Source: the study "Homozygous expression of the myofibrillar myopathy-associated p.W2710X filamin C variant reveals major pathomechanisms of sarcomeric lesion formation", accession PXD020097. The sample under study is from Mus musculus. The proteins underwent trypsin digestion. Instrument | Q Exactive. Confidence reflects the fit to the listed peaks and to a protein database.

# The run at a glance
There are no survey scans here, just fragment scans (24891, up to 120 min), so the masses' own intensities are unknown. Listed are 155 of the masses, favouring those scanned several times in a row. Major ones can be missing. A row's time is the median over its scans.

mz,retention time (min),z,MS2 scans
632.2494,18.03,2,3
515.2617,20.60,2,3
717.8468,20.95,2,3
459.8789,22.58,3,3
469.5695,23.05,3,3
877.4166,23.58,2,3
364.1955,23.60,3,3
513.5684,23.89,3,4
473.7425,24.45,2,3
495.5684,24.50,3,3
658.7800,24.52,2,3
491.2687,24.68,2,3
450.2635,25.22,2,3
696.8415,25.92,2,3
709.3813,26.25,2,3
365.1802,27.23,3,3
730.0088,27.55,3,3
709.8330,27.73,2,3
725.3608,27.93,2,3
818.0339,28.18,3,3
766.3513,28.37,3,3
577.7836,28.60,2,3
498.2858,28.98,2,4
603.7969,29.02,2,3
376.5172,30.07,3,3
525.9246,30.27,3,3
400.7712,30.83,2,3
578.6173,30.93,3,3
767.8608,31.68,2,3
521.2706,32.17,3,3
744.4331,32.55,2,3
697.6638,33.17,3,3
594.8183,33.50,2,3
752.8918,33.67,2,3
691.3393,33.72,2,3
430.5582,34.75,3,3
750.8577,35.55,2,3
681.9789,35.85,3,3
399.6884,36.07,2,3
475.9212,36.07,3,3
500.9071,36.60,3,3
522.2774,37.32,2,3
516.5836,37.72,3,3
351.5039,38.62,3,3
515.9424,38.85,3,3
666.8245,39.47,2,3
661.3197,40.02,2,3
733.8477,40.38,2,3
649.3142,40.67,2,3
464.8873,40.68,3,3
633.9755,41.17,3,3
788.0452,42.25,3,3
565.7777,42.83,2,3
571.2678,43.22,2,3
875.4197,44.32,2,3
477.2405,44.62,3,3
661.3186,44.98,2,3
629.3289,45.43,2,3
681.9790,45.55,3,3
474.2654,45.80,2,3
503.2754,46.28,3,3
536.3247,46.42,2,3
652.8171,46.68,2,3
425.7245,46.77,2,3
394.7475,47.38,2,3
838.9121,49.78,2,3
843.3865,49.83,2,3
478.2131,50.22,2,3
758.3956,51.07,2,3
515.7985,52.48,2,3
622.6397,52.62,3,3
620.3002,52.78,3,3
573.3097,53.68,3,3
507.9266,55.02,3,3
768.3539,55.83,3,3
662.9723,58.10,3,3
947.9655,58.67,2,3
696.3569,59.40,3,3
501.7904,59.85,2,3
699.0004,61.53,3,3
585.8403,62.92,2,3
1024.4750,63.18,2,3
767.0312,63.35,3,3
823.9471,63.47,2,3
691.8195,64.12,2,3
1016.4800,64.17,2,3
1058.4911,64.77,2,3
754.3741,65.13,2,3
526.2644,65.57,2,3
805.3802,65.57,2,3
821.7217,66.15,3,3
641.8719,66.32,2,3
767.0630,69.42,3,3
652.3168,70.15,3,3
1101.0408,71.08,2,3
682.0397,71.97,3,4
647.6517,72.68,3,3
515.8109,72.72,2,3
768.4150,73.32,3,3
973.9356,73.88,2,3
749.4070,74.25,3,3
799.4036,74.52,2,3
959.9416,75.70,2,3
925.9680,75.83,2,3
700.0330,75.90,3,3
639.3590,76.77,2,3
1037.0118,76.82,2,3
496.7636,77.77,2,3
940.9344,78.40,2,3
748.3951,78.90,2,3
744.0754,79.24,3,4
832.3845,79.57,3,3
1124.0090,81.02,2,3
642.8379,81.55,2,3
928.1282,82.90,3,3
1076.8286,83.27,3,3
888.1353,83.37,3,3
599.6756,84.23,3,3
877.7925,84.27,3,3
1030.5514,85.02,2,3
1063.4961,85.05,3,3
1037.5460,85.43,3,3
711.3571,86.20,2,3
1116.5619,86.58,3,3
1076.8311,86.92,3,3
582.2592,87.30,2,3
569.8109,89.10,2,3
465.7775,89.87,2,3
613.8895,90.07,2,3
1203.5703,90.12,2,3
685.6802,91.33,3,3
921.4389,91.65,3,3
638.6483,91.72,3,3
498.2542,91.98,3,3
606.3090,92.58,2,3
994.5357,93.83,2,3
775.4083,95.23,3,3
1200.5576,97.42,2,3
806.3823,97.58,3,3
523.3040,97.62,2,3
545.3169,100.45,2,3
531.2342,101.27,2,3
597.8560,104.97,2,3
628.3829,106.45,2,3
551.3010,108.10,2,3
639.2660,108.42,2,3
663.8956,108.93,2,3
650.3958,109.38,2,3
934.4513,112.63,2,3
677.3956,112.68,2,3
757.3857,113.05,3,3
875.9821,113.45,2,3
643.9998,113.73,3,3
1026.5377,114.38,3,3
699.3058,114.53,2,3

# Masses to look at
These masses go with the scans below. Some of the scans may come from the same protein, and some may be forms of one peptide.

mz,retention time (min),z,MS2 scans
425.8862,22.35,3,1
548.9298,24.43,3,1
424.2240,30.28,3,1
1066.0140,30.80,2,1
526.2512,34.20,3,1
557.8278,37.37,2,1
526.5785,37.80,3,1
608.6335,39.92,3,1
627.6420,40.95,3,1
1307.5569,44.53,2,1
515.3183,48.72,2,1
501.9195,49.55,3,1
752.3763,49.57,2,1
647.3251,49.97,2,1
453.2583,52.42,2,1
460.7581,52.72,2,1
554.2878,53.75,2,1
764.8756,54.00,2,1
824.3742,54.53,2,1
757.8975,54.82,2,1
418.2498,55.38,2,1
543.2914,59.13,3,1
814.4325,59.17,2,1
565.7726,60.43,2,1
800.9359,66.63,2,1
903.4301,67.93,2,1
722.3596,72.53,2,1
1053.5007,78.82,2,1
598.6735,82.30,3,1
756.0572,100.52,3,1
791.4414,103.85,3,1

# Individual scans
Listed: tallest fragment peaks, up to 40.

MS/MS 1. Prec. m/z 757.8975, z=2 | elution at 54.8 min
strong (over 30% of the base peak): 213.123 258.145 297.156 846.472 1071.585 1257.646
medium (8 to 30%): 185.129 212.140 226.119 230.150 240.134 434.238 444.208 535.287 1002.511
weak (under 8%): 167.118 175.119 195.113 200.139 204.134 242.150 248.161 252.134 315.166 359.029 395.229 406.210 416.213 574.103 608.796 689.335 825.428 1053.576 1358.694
Proposed peptide: [Carbamidomethyl]-VTGEPQPTITWTK
Confidence: 0.85
Could also be: -
Explained peaks: 1071.585 y9, 846.472 y7, 258.145 b2, 297.156 b3-H2O, 1257.646 y11, 230.150 a2, 226.119 int. PQ, 535.287 y4, 240.134 b2-H2O, 444.208 b4, 434.238 y3, 1358.694 y12, 248.161 y2, 416.213 a4, 315.166 b3, 1053.576 y9-H2O

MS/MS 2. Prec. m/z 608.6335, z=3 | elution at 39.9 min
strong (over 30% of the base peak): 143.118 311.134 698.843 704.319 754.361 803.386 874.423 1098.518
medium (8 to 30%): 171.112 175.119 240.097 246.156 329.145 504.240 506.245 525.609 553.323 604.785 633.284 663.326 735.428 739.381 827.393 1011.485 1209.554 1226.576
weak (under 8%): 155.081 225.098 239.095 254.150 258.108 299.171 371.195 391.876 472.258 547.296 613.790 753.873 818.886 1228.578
Proposed peptide: GIEQAVQSHAVAEEEAR
Confidence: 0.99
Could also be: -
Explained peaks: 143.118 a2, 704.319 y6, 803.386 y7, 874.423 y8, 1098.518 y10, 698.843 y13^2+, 311.134 int. EQA-H2O, 754.361 y14-NH3^2+, 246.156 y2, 633.284 y5, 663.326 y12^2+, 240.097 int. EQ-H2O, 171.112 b2, 506.245 y9^2+, 1011.485 y9, 604.785 y11-H2O^2+, 1226.576 y11, 175.119 y1, 504.240 y4, 827.393 y15^2+, 1209.554 y11-NH3, 329.145 int. EQA, 299.171 int. QAV, 753.873 y14-H2O^2+, 613.790 y11^2+, 818.886 y15-NH3^2+, 371.195 int. IEQ, 258.108 int. EQ, 225.098 int. SH

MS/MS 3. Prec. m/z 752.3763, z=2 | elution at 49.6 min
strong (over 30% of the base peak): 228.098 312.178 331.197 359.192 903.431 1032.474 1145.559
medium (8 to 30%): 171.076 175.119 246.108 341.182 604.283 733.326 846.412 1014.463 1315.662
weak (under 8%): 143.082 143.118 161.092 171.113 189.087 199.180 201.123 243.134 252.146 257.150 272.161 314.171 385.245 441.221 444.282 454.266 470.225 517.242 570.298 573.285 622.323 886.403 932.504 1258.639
Proposed peptide: STGLIEGLEYEHR
Confidence: 0.99
Could also be: -
Explained peaks: 1032.474 y8, 903.431 y7, 1145.559 y9, 228.098 b3-H2O, 331.197 a4, 359.192 b4, 312.178 y2, 733.326 y5, 246.108 b3, 604.283 y4, 1014.463 y8-H2O, 175.119 y1, 846.412 y6, 341.182 b4-H2O, 1315.662 y11, 171.076 b2-H2O, 243.134 int. IE, 441.221 y3, 143.118 int. GL-CO, 189.087 b2, 573.285 y9^2+, 272.161 int. TGL, 161.092 a2, 454.266 b5-H2O, 385.245 int. TGLI, 1258.639 y10, 886.403 y7-NH3, 171.113 int. GL

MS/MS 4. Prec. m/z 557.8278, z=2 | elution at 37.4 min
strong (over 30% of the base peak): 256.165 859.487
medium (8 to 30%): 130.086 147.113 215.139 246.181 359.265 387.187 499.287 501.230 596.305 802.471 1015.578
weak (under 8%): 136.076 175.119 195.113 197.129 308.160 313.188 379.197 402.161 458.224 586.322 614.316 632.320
Proposed peptide: VK[Formyl]GTDQVLVK
Confidence: 0.85
Could also be: -
Explained peaks: 859.487 y8, 256.165 b2, 147.113 y1, 499.287 y9-H2O^2+, 246.181 y2, 1015.578 y9, 359.265 y3, 802.471 y7, 130.086 y1-NH3, 402.161 int. GTDQ, 313.188 b3

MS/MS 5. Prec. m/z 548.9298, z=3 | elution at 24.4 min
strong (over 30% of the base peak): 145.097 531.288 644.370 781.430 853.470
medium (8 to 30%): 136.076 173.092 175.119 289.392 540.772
Proposed peptide: TAGSTSC[Carbamidomethyl]QAHLQVER
Confidence: 0.90
Could also be: -
Explained peaks: 781.430 y6, 145.097 a2, 644.370 y5, 531.288 y4, 175.119 y1, 173.092 b2

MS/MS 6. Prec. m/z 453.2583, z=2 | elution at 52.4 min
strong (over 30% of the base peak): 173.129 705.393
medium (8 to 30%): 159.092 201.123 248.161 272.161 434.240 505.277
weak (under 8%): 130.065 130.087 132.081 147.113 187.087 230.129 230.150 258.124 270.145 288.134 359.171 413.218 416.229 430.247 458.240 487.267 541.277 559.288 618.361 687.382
Proposed peptide: SISLAWTK
Confidence: 0.99
Could also be: -
Explained peaks: 173.129 a2, 705.393 y6, 159.092 imm(W), 505.277 y4, 201.123 b2, 248.161 y2, 434.240 y3, 272.161 int. SLA, 258.124 int. AW, 618.361 y5, 458.240 int. SLAW, 230.150 y2-H2O, 147.113 y1, 687.382 y6-H2O, 288.134 int. WT, 270.145 b3-H2O, 416.229 y3-H2O, 130.087 y1-NH3, 230.129 int. AW-CO, 359.171 int. AWT, 487.267 y4-H2O

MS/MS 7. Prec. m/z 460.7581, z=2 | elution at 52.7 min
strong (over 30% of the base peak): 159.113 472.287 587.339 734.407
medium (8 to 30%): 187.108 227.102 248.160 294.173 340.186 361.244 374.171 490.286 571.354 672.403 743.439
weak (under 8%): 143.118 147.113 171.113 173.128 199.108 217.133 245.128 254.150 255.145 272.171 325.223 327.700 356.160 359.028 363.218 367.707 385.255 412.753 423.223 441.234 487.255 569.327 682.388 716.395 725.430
Proposed peptide: SVFPELTK
Confidence: 0.99
Could also be: -
Explained peaks: 159.113 a2, 587.339 y5, 734.407 y6, 227.102 int. PE, 187.108 b2, 361.244 y3, 340.186 int. PEL, 374.171 int. FPE, 248.160 y2, 490.286 y4, 294.173 y5^2+, 716.395 y6-H2O, 245.128 int. FP, 367.707 y6^2+, 487.255 int. FPEL, 199.108 int. PE-CO, 441.234 int. PELT, 569.327 y5-H2O, 217.133 int. FP-CO, 147.113 y1, 356.160 int. FPE-H2O

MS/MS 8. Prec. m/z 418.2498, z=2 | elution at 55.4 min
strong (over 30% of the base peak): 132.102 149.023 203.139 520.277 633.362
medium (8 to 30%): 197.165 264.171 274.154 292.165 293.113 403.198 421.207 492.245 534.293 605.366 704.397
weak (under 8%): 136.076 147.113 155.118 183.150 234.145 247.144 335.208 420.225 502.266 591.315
Proposed peptide: KYEVLAL
Confidence: 0.98
Could also be: -
Explained peaks: 132.102 y1, 520.277 b4, 203.139 y2, 633.362 b5, 293.113 int. YE, 704.397 b6, 264.171 a2, 421.207 b3, 605.366 a5, 403.198 b3-H2O, 274.154 b2-H2O, 292.165 b2, 136.076 imm(Y), 502.266 b4-H2O

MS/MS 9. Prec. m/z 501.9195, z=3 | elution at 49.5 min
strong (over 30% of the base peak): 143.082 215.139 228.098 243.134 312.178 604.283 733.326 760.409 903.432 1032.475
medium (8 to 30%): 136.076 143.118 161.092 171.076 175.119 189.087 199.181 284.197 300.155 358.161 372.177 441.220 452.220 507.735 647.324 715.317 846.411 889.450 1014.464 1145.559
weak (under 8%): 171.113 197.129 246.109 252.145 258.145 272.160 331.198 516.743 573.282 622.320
Same neutral mass as scan 3, in a different charge state and at about the same time. Shared peaks include scan 3's y3, y4, y5, y6, y7, y8, y9 and y9^2+.
Proposed peptide: STGLIEGLEYEHR
Confidence: 0.99
Could also be: -
Explained peaks: 903.432 y7, 1032.475 y8, 733.326 y5, 604.283 y4, 312.178 y2, 215.139 int. IE-CO, 243.134 int. IE, 228.098 b3-H2O, 143.118 int. GL-CO, 161.092 a2, 175.119 y1, 171.076 b2-H2O, 300.155 int. IEG, 441.220 y3, 507.735 y8-H2O^2+, 846.411 y6, 715.317 y5-H2O, 1014.464 y8-H2O, 189.087 b2, 1145.559 y9, 358.161 y5-H2O^2+, 136.076 imm(Y), 452.220 y7^2+, 284.197 int. GLI, 171.113 int. GL, 246.109 b3, 573.282 y9^2+, 272.160 int. TGL, 516.743 y8^2+

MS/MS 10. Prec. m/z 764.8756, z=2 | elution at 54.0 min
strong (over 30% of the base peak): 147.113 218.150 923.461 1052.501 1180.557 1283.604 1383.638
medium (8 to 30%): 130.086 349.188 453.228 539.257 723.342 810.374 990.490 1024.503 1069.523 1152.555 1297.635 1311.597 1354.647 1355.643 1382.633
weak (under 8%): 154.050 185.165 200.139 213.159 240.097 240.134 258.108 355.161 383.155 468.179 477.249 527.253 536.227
Proposed peptide: no peptide assigned

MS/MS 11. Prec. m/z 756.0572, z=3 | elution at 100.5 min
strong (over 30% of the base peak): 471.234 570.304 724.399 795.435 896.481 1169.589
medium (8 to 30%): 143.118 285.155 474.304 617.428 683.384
Proposed peptide: [Carbamidomethyl]-LNWVIVEGEC[Carbamidomethyl]LTASYVVTR
Confidence: 0.75
Could also be: -
Explained peaks: 896.481 y8, 795.435 y7, 724.399 y6, 570.304 b4, 471.234 b3, 1169.589 y10, 285.155 b2, 474.304 y4, 683.384 b5, 143.118 a1

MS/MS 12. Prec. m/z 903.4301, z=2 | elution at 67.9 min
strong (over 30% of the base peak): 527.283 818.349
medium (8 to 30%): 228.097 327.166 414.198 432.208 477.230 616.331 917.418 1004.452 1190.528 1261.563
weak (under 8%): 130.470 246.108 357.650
Proposed peptide: [Carbamidomethyl]-TSVSLAWSVPEDEGGSK
Confidence: 0.75
Could also be: -
Explained peaks: 818.349 y8, 527.283 b5-H2O, 414.198 b4-H2O, 228.097 b2-H2O, 1004.452 y10, 1261.563 y12, 616.331 b6, 432.208 b4, 477.230 y5, 917.418 y9, 1190.528 y11, 327.166 b3-H2O, 246.108 b2

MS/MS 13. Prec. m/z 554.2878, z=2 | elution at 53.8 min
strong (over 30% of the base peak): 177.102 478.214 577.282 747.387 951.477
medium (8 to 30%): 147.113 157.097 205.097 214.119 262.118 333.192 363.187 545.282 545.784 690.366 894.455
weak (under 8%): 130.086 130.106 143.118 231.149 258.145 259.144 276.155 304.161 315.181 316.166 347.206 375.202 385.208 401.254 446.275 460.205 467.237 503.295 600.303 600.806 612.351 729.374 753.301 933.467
Proposed peptide: GVGFGLVDSEK
Confidence: 0.99
Could also be: -
Explained peaks: 747.387 y7, 951.477 y9, 577.282 y5, 478.214 y4, 177.102 int. GF-CO, 363.187 y3, 157.097 b2, 214.119 b3, 690.366 y6, 894.455 y8, 262.118 int. GFG, 545.784 parent-H2O^2+ 13C, 205.097 int. GF, 147.113 y1, 545.282 parent-H2O^2+, 276.155 y2, 729.374 y7-H2O, 130.086 y1-NH3, 258.145 y2-H2O, 375.202 int. GFGL, 467.237 y9-H2O^2+, 460.205 y4-H2O, 385.208 int. GLVD, 933.467 y9-H2O, 612.351 b7-H2O

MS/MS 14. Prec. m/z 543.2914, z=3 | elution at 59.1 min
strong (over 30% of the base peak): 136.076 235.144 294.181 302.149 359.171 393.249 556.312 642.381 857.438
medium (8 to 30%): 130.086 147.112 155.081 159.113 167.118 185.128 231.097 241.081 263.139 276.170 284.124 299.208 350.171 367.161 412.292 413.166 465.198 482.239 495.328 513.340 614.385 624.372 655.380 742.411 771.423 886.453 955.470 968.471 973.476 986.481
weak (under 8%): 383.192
Proposed peptide: KLGLTEEDSVYVFK
Confidence: 0.99
Could also be: -
Explained peaks: 556.312 y4, 294.181 y2, 393.249 y3, 235.144 int. VY-CO, 136.076 imm(Y), 642.381 b6, 857.438 y7, 495.328 b5-H2O, 742.411 y6, 263.139 int. VY, 655.380 y5, 513.340 b5, 147.112 y1, 412.292 b4, 973.476 b9, 350.171 int. SVY, 886.453 b8, 130.086 y1-NH3, 986.481 y8, 231.097 int. TE, 968.471 y8-H2O, 276.170 y2-H2O, 771.423 b7, 955.470 b9-H2O, 614.385 a6, 624.372 b6-H2O, 465.198 int. DSVY, 299.208 b3

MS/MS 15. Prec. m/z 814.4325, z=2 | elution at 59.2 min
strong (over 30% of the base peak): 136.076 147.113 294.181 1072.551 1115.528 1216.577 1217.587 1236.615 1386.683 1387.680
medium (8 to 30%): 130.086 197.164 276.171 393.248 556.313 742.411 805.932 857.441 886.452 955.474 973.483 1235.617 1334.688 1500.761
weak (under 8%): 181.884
The same neutral mass as scan 14, at another charge and at about the same time. Shared peaks include scan 14's b8, b9, y1, y2, y3, y4, y6 and y7.
Proposed peptide: KLGLTEEDSVYVFK
Confidence: 0.99
Could also be: -
Explained peaks: 294.181 y2, 1387.680 y12 13C, 1386.683 y12, 1072.551 b10, 1217.587 y10 13C, 147.113 y1, 136.076 imm(Y), 1115.528 y9, 1216.577 y10, 556.313 y4, 857.441 y7, 276.171 y2-H2O, 1334.688 b12, 886.452 b8, 130.086 y1-NH3, 1235.617 b11, 973.483 b9, 742.411 y6, 393.248 y3, 955.474 b9-H2O

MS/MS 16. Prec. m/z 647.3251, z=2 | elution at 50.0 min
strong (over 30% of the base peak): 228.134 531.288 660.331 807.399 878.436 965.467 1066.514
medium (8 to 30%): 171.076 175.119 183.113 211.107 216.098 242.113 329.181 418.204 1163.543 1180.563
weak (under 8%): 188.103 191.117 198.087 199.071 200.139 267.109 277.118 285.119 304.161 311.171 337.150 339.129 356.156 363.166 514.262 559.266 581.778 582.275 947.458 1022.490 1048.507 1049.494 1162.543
Proposed peptide: INTSAFELNER
Confidence: 0.99
Could also be: -
Explained peaks: 807.399 y6, 1066.514 y9, 965.467 y8, 878.436 y7, 660.331 y5, 531.288 y4, 228.134 b2, 1180.563 y10, 175.119 y1, 211.107 b2-NH3, 418.204 y3, 216.098 int. NT, 329.181 b3, 1162.543 y10-H2O, 200.139 a2, 198.087 int. NT-H2O, 1048.507 y9-H2O, 277.118 int. FE, 947.458 y8-H2O, 514.262 y4-NH3, 582.275 y10-NH3^2+, 188.103 int. NT-CO, 1049.494 y9-NH3, 311.171 b3-H2O, 304.161 y2, 581.778 y10-H2O^2+

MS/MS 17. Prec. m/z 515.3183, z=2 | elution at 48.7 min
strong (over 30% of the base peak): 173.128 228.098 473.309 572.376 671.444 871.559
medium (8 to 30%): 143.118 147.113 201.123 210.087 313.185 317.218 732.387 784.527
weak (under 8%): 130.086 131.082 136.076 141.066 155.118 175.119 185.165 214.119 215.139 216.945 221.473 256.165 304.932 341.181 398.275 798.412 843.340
Proposed peptide: GTSLVVK[Formyl]GLK
Confidence: 0.90
Could also be: -
Explained peaks: 671.444 y6, 572.376 y5, 473.309 y4, 228.098 b3-H2O, 871.559 y8, 173.128 int. SL-CO, 317.218 y3, 784.527 y7, 201.123 int. SL, 313.185 int. VK[Formyl]G, 147.113 y1, 130.086 y1-NH3, 341.181 b4-H2O, 141.066 b2-H2O, 214.119 int. K[Formyl]G, 256.165 int. VK[Formyl], 131.082 a2

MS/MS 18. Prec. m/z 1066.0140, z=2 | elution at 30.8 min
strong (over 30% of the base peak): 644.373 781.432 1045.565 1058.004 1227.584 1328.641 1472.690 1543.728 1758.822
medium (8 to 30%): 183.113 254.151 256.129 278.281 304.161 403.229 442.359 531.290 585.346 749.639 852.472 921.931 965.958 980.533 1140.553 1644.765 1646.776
Relative to scan 5, this peptide measures about 486.25 Da heavier. The peaks in common include scan 5's y4, y5 and y6.
Proposed peptide: VTATNTAGSTSC[Carbamidomethyl]QAHLQVER
Confidence: 0.99
Could also be: -
Explained peaks: 1472.690 y13, 781.432 y6, 1328.641 y11, 644.373 y5, 1227.584 y10, 1543.728 y14, 1758.822 y16, 1644.765 y15, 1140.553 y9, 980.533 y8, 531.290 y4, 921.931 y17-NH3^2+, 852.472 y7, 965.958 y18^2+, 304.161 y2, 403.229 y3, 254.151 b3-H2O, 183.113 b2-H2O

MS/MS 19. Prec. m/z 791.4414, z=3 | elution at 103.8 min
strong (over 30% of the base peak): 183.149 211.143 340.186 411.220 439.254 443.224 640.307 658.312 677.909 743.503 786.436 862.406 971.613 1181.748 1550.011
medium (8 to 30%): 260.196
Proposed peptide: [Carbamidomethyl]-VSAQNTFGISEPLEVASIVIIK
Confidence: 0.40
Could also be: -
Explained peaks: 658.312 b6, 340.186 int. EPL, 1181.748 y11, 211.143 int. PL, 862.406 b8, 183.149 int. PL-CO, 971.613 y9, 640.307 b6-H2O, 743.503 y7, 443.224 b4, 439.254 int. PLEV, 260.196 y2

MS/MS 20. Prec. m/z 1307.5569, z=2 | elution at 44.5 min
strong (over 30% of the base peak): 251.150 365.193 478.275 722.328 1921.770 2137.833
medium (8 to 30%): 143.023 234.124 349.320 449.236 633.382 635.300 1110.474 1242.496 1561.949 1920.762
Proposed peptide: IHNLSESDC[Carbamidomethyl]GEYVC[Carbamidomethyl]EVSGEGGTSK
Confidence: 0.90
Could also be: -
Explained peaks: 722.328 y8, 365.193 b3, 251.150 b2, 478.275 b4, 1110.474 y11, 449.236 y5, 635.300 y7, 1920.762 y18, 1242.496 b11

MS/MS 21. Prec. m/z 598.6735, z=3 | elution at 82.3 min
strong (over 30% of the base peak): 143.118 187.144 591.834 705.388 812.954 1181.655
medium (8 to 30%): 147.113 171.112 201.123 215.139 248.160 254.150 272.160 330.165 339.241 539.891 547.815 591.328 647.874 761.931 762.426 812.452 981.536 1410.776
Proposed peptide: GITIDISLWK[Trimethyl]FETTK
Confidence: 0.85
Could also be: -
Explained peaks: 705.388 y11^2+, 143.118 a2, 187.144 int. IT-CO, 1181.655 y9, 812.954 y13^2+ 13C, 812.452 y13^2+, 981.536 y7, 762.426 y12^2+ 13C, 201.123 int. IS, 761.931 y12^2+, 272.160 b3, 647.874 y10^2+, 248.160 y2, 330.165 int. TID, 254.150 b3-H2O, 547.815 y8^2+, 591.328 y9^2+, 147.113 y1, 215.139 int. IT, 171.112 b2

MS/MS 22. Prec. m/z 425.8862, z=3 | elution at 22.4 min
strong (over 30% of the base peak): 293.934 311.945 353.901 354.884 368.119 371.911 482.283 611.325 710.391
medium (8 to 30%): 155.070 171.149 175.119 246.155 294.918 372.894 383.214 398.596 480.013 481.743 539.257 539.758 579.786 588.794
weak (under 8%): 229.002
Proposed peptide: VVDDHVEVHAR
Confidence: 0.99
Could also be: -
Explained peaks: 611.325 y5, 710.391 y6, 482.283 y4, 368.119 int. DDH, 171.149 a2, 588.794 y10^2+, 175.119 y1, 481.743 y8^2+, 579.786 y10-H2O^2+, 539.758 y9^2+ 13C, 539.257 y9^2+, 383.214 y3, 246.155 y2

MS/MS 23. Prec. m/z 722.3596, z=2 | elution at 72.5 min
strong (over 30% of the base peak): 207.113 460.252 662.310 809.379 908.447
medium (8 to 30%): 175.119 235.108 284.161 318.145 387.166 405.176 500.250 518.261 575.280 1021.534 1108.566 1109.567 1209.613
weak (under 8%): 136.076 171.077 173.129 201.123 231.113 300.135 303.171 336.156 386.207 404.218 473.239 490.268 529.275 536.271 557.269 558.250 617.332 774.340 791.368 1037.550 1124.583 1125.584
Proposed peptide: SFTSLVFSN[Deamidated]GVER
Confidence: 0.98
Could also be: -
Explained peaks: 809.379 y7, 908.447 y8, 460.252 y4, 662.310 y6, 207.113 a2, 575.280 y5, 235.108 b2, 1021.534 y9, 175.119 y1, 1109.567 y10 13C, 1108.566 y10, 318.145 b3-H2O, 405.176 b4-H2O, 1209.613 y11, 518.261 b5-H2O, 336.156 b3, 536.271 b5, 557.269 y5-H2O, 617.332 b6-H2O, 201.123 int. SL, 173.129 int. SL-CO, 791.368 y7-H2O, 386.207 y3-NH3, 558.250 y5-NH3

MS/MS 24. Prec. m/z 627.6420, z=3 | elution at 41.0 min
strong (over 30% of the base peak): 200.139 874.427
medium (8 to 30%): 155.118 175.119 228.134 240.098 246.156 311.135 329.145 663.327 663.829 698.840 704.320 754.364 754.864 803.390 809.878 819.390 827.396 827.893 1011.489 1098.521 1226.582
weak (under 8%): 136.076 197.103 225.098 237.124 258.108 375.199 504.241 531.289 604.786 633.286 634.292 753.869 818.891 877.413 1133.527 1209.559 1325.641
Compared with scan 2, the neutral mass is about 57.03 Da heavier. Shared peaks include that scan's y7, y8, y9, y10, y11, y12^2+, y13^2+ and y15^2+. Shifted by that mass: that scan's b2 to 228.134.
Proposed peptide: [Carbamidomethyl]-GIEQAVQSHAVAEEEAR
Confidence: 0.65
Could also be: -
Explained peaks: 200.139 a2, 874.427 y8, 803.390 y7, 827.893 y15^2+ 13C, 704.320 y6, 1098.521 y10, 1011.489 y9, 1226.582 y11, 827.396 y15^2+, 698.840 y13^2+, 246.156 y2, 754.864 y14-NH3^2+ 13C, 228.134 b2, 240.098 int. EQ-H2O, 754.364 y14-NH3^2+, 329.145 int. EQA, 311.135 int. EQA-H2O, 663.829 y12^2+ 13C, 175.119 y1, 809.878 b15-NH3^2+, 663.327 y12^2+, 819.390 y15-NH3^2+ 13C, 604.786 y11-H2O^2+, 818.891 y15-NH3^2+, 1209.559 y11-NH3, 504.241 y4, 258.108 int. EQ, 753.869 b14^2+, 1325.641 y12, 375.199 y3, 225.098 int. SH, 633.286 y5, 197.103 int. SH-CO

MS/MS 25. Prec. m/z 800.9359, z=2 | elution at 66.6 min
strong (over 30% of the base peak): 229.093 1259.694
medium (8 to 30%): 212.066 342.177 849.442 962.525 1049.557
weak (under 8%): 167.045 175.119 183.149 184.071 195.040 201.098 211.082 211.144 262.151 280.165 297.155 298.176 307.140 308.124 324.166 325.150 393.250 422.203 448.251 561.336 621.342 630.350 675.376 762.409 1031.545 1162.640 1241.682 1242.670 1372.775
Proposed peptide: NNLPISISSNISVSR
Confidence: 0.99
Could also be: -
Explained peaks: 1259.694 y12, 229.093 b2, 1049.557 y10, 849.442 y8, 342.177 b3, 212.066 b2-NH3, 962.525 y9, 1162.640 y11, 183.149 int. LP-CO, 762.409 y7, 630.350 y12^2+, 1242.670 y12-NH3, 325.150 b3-NH3, 448.251 y4, 324.166 b3-H2O, 298.176 int. PIS, 262.151 y2, 211.144 int. LP, 1372.775 y13, 280.165 int. PIS-H2O, 1241.682 y12-H2O, 201.098 a2, 675.376 y6, 211.082 b2-H2O, 422.203 b4-NH3, 175.119 y1, 561.336 y5, 1031.545 y10-H2O

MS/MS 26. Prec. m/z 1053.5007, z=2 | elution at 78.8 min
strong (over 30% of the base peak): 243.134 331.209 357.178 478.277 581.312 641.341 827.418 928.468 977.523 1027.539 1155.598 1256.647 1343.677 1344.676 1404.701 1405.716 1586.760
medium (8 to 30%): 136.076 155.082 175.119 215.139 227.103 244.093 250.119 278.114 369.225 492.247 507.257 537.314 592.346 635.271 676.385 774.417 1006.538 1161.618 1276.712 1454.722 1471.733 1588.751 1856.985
Proposed peptide: IENYDQSTQVTWYFGVR
Confidence: 0.99
Could also be: -
Explained peaks: 928.468 y7, 1344.676 y11 13C, 1343.677 y11, 641.341 y5, 1256.647 y10, 1027.539 y8, 827.418 y6, 1586.760 y13, 1155.598 y9, 357.178 b3, 331.209 y3, 243.134 b2, 478.277 y4, 250.119 int. NY-CO, 244.093 int. EN, 1471.733 y12, 136.076 imm(Y), 215.139 a2, 635.271 b5, 278.114 int. NY, 175.119 y1

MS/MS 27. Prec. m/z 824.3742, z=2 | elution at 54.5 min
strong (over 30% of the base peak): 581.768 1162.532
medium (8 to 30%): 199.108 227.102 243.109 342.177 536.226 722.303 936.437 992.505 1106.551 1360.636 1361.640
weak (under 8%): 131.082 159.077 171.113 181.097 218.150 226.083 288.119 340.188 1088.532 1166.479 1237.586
Proposed peptide: TGEPTPEITWSC[Carbamidomethyl]GGR
Confidence: 0.90
Could also be: -
Explained peaks: 1162.532 y10, 581.768 y10^2+, 227.102 int. EP, 722.303 y6, 936.437 y8, 199.108 int. PT, 536.226 y5, 1360.636 y12, 171.113 int. PT-CO, 181.097 int. PT-H2O, 340.188 int. PEI, 288.119 b3, 159.077 b2, 131.082 a2

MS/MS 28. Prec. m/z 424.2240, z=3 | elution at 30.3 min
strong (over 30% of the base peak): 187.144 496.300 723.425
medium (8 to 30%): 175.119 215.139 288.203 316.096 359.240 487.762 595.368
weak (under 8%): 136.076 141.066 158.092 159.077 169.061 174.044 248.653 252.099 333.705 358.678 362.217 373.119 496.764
Proposed peptide: TLEGM[Oxidation]GAVHALR
Confidence: 0.99
Could also be: -
Explained peaks: 187.144 a2, 496.300 y4, 723.425 y7, 595.368 y5, 359.240 y3, 175.119 y1, 215.139 b2, 288.203 y2, 248.653 y4^2+, 362.217 y7^2+, 333.705 y6^2+, 158.092 y1-NH3

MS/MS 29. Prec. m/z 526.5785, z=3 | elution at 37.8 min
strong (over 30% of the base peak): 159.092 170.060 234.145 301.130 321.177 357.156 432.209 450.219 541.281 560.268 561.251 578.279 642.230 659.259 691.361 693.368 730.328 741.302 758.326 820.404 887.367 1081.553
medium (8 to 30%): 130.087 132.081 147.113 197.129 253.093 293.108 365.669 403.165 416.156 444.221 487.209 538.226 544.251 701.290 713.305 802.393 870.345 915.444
Proposed peptide: WYHN[Deamidated]GVELQESSK
Confidence: 0.85
Could also be: -
Explained peaks: 561.251 y5-NH3, 691.361 y6, 450.219 y4, 578.279 y5, 321.177 y3, 642.230 b5-NH3, 887.367 b7, 159.092 imm(W), 432.209 y4-H2O, 820.404 y7, 301.130 int. YH, 234.145 y2, 758.326 b6, 741.302 b6-NH3, 659.259 b5, 560.268 y5-H2O, 730.328 a6, 130.087 y1-NH3, 253.093 int. HN[Deamidated], 147.113 y1, 487.209 b3, 293.108 b4-NH3^2+, 870.345 b7-NH3, 802.393 y7-H2O, 416.156 int. YHN[Deamidated]

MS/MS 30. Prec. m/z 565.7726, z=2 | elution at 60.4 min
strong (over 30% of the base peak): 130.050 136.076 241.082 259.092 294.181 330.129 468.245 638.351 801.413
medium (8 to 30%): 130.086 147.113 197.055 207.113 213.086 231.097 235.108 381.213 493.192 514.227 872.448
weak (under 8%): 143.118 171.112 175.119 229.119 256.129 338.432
Proposed peptide: [Formyl]-TEAYAVSSFK
Confidence: 0.90
Could also be: -
Explained peaks: 259.092 b2, 638.351 y6, 330.129 b3, 241.082 b2-H2O, 801.413 y7, 468.245 y4, 130.050 b1, 294.181 y2, 136.076 imm(Y), 381.213 y3, 207.113 int. AY-CO, 872.448 y8, 235.108 int. AY, 130.086 y1-NH3, 231.097 a2, 147.113 y1, 493.192 b4, 143.118 int. AV-CO, 171.112 int. AV

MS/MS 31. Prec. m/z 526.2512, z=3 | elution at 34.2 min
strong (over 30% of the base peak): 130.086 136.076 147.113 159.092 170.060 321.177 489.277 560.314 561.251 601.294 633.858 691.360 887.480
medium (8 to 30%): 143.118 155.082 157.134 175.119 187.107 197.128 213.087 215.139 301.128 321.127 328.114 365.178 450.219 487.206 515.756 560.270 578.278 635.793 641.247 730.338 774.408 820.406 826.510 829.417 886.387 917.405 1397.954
Relative to scan 29, the neutral mass is about 0.98 Da lighter. Shared peaks include scan 29's b3, y1, y3, y4, y5, y6 and y7. Moved by the same mass: scan 29's b7 to 886.387.
Proposed peptide: WYHNGVELQESSK
Confidence: 0.99
Could also be: -
Explained peaks: 561.251 y5-NH3, 321.177 y3, 136.076 imm(Y), 159.092 imm(W), 130.086 y1-NH3, 691.360 y6, 147.113 y1, 820.406 y7, 560.270 y5-H2O, 641.247 b5-NH3, 450.219 y4, 578.278 y5, 321.127 b5-NH3^2+, 487.206 b3, 886.387 b7, 301.128 b4^2+

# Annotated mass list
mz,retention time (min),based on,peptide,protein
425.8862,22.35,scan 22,VVDDHVEVHAR,Hspb6
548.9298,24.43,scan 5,TAGSTSC[Carbamidomethyl]QAHLQVER,Ttn
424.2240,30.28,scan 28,TLEGM[Oxidation]GAVHALR,Ttn
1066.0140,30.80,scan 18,VTATNTAGSTSC[Carbamidomethyl]QAHLQVER,Ttn
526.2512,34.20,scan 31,WYHNGVELQESSK,Ttn
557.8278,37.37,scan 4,VK[Formyl]GTDQVLVK,Ttn
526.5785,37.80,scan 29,WYHN[Deamidated]GVELQESSK,Ttn
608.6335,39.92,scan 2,GIEQAVQSHAVAEEEAR,Immt
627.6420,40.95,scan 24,[Carbamidomethyl]-GIEQAVQSHAVAEEEAR (uncertain),"Immt, if the peptide is right"
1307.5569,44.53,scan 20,IHNLSESDC[Carbamidomethyl]GEYVC[Carbamidomethyl]EVSGEGGTSK,Ttn
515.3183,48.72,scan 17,GTSLVVK[Formyl]GLK,Ttn
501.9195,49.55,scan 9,STGLIEGLEYEHR,Ttn
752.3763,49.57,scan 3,STGLIEGLEYEHR,Ttn
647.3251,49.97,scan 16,INTSAFELNER,Ttn
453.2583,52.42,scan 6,SISLAWTK,Ttn
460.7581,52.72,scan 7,SVFPELTK,Ttn
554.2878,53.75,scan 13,GVGFGLVDSEK,Casq1
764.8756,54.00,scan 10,unknown,-
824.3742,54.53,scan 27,TGEPTPEITWSC[Carbamidomethyl]GGR,Ttn
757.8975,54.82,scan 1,[Carbamidomethyl]-VTGEPQPTITWTK,Ttn
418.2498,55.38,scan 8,KYEVLAL,Casq1
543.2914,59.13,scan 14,KLGLTEEDSVYVFK,Casq1
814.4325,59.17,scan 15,KLGLTEEDSVYVFK,Casq1
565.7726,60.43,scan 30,[Formyl]-TEAYAVSSFK,Ttn
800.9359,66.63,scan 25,NNLPISISSNISVSR,Ttn
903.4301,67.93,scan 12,[Carbamidomethyl]-TSVSLAWSVPEDEGGSK (uncertain),"Ttn, if the peptide is right"
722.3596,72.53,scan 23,SFTSLVFSN[Deamidated]GVER,Ttn
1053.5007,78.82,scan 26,IENYDQSTQVTWYFGVR,Ttn
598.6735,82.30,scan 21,GITIDISLWK[Trimethyl]FETTK,Eef1a2
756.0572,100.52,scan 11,[Carbamidomethyl]-LNWVIVEGEC[Carbamidomethyl]LTASYVVTR (uncertain),"Ttn, if the peptide is right"
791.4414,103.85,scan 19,[Carbamidomethyl]-VSAQNTFGISEPLEVASIVIIK (only a guess),"Ttn, if the peptide is right"

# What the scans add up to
- Scans 1, 3, 4, 5, 6, 7, 9, 16, 17, 18, 20, 23, 25, 26, 27, 28, 29, 30 and 31: 17 peptides of Titin (Ttn, A2ASS6). These scans cover residues 31146-31153, 31782-31794, 32073-32082, 32819-32830, 32870-32882, 33073-33082, 33125-33135, 33380-33396, 33656-33675, 34196-34208, 34272-34289, 34567-34590, 34664-34676, 34959-34973 and 35142-35156 of its 35213 residues. Scans 11, 12 and 19 may belong here too.
- Scans 8, 13, 14 and 15: 3 peptides of Calsequestrin-1 (Casq1, O09165). These scans cover residues 63-69, 103-113 and 120-133 of its 405 residues.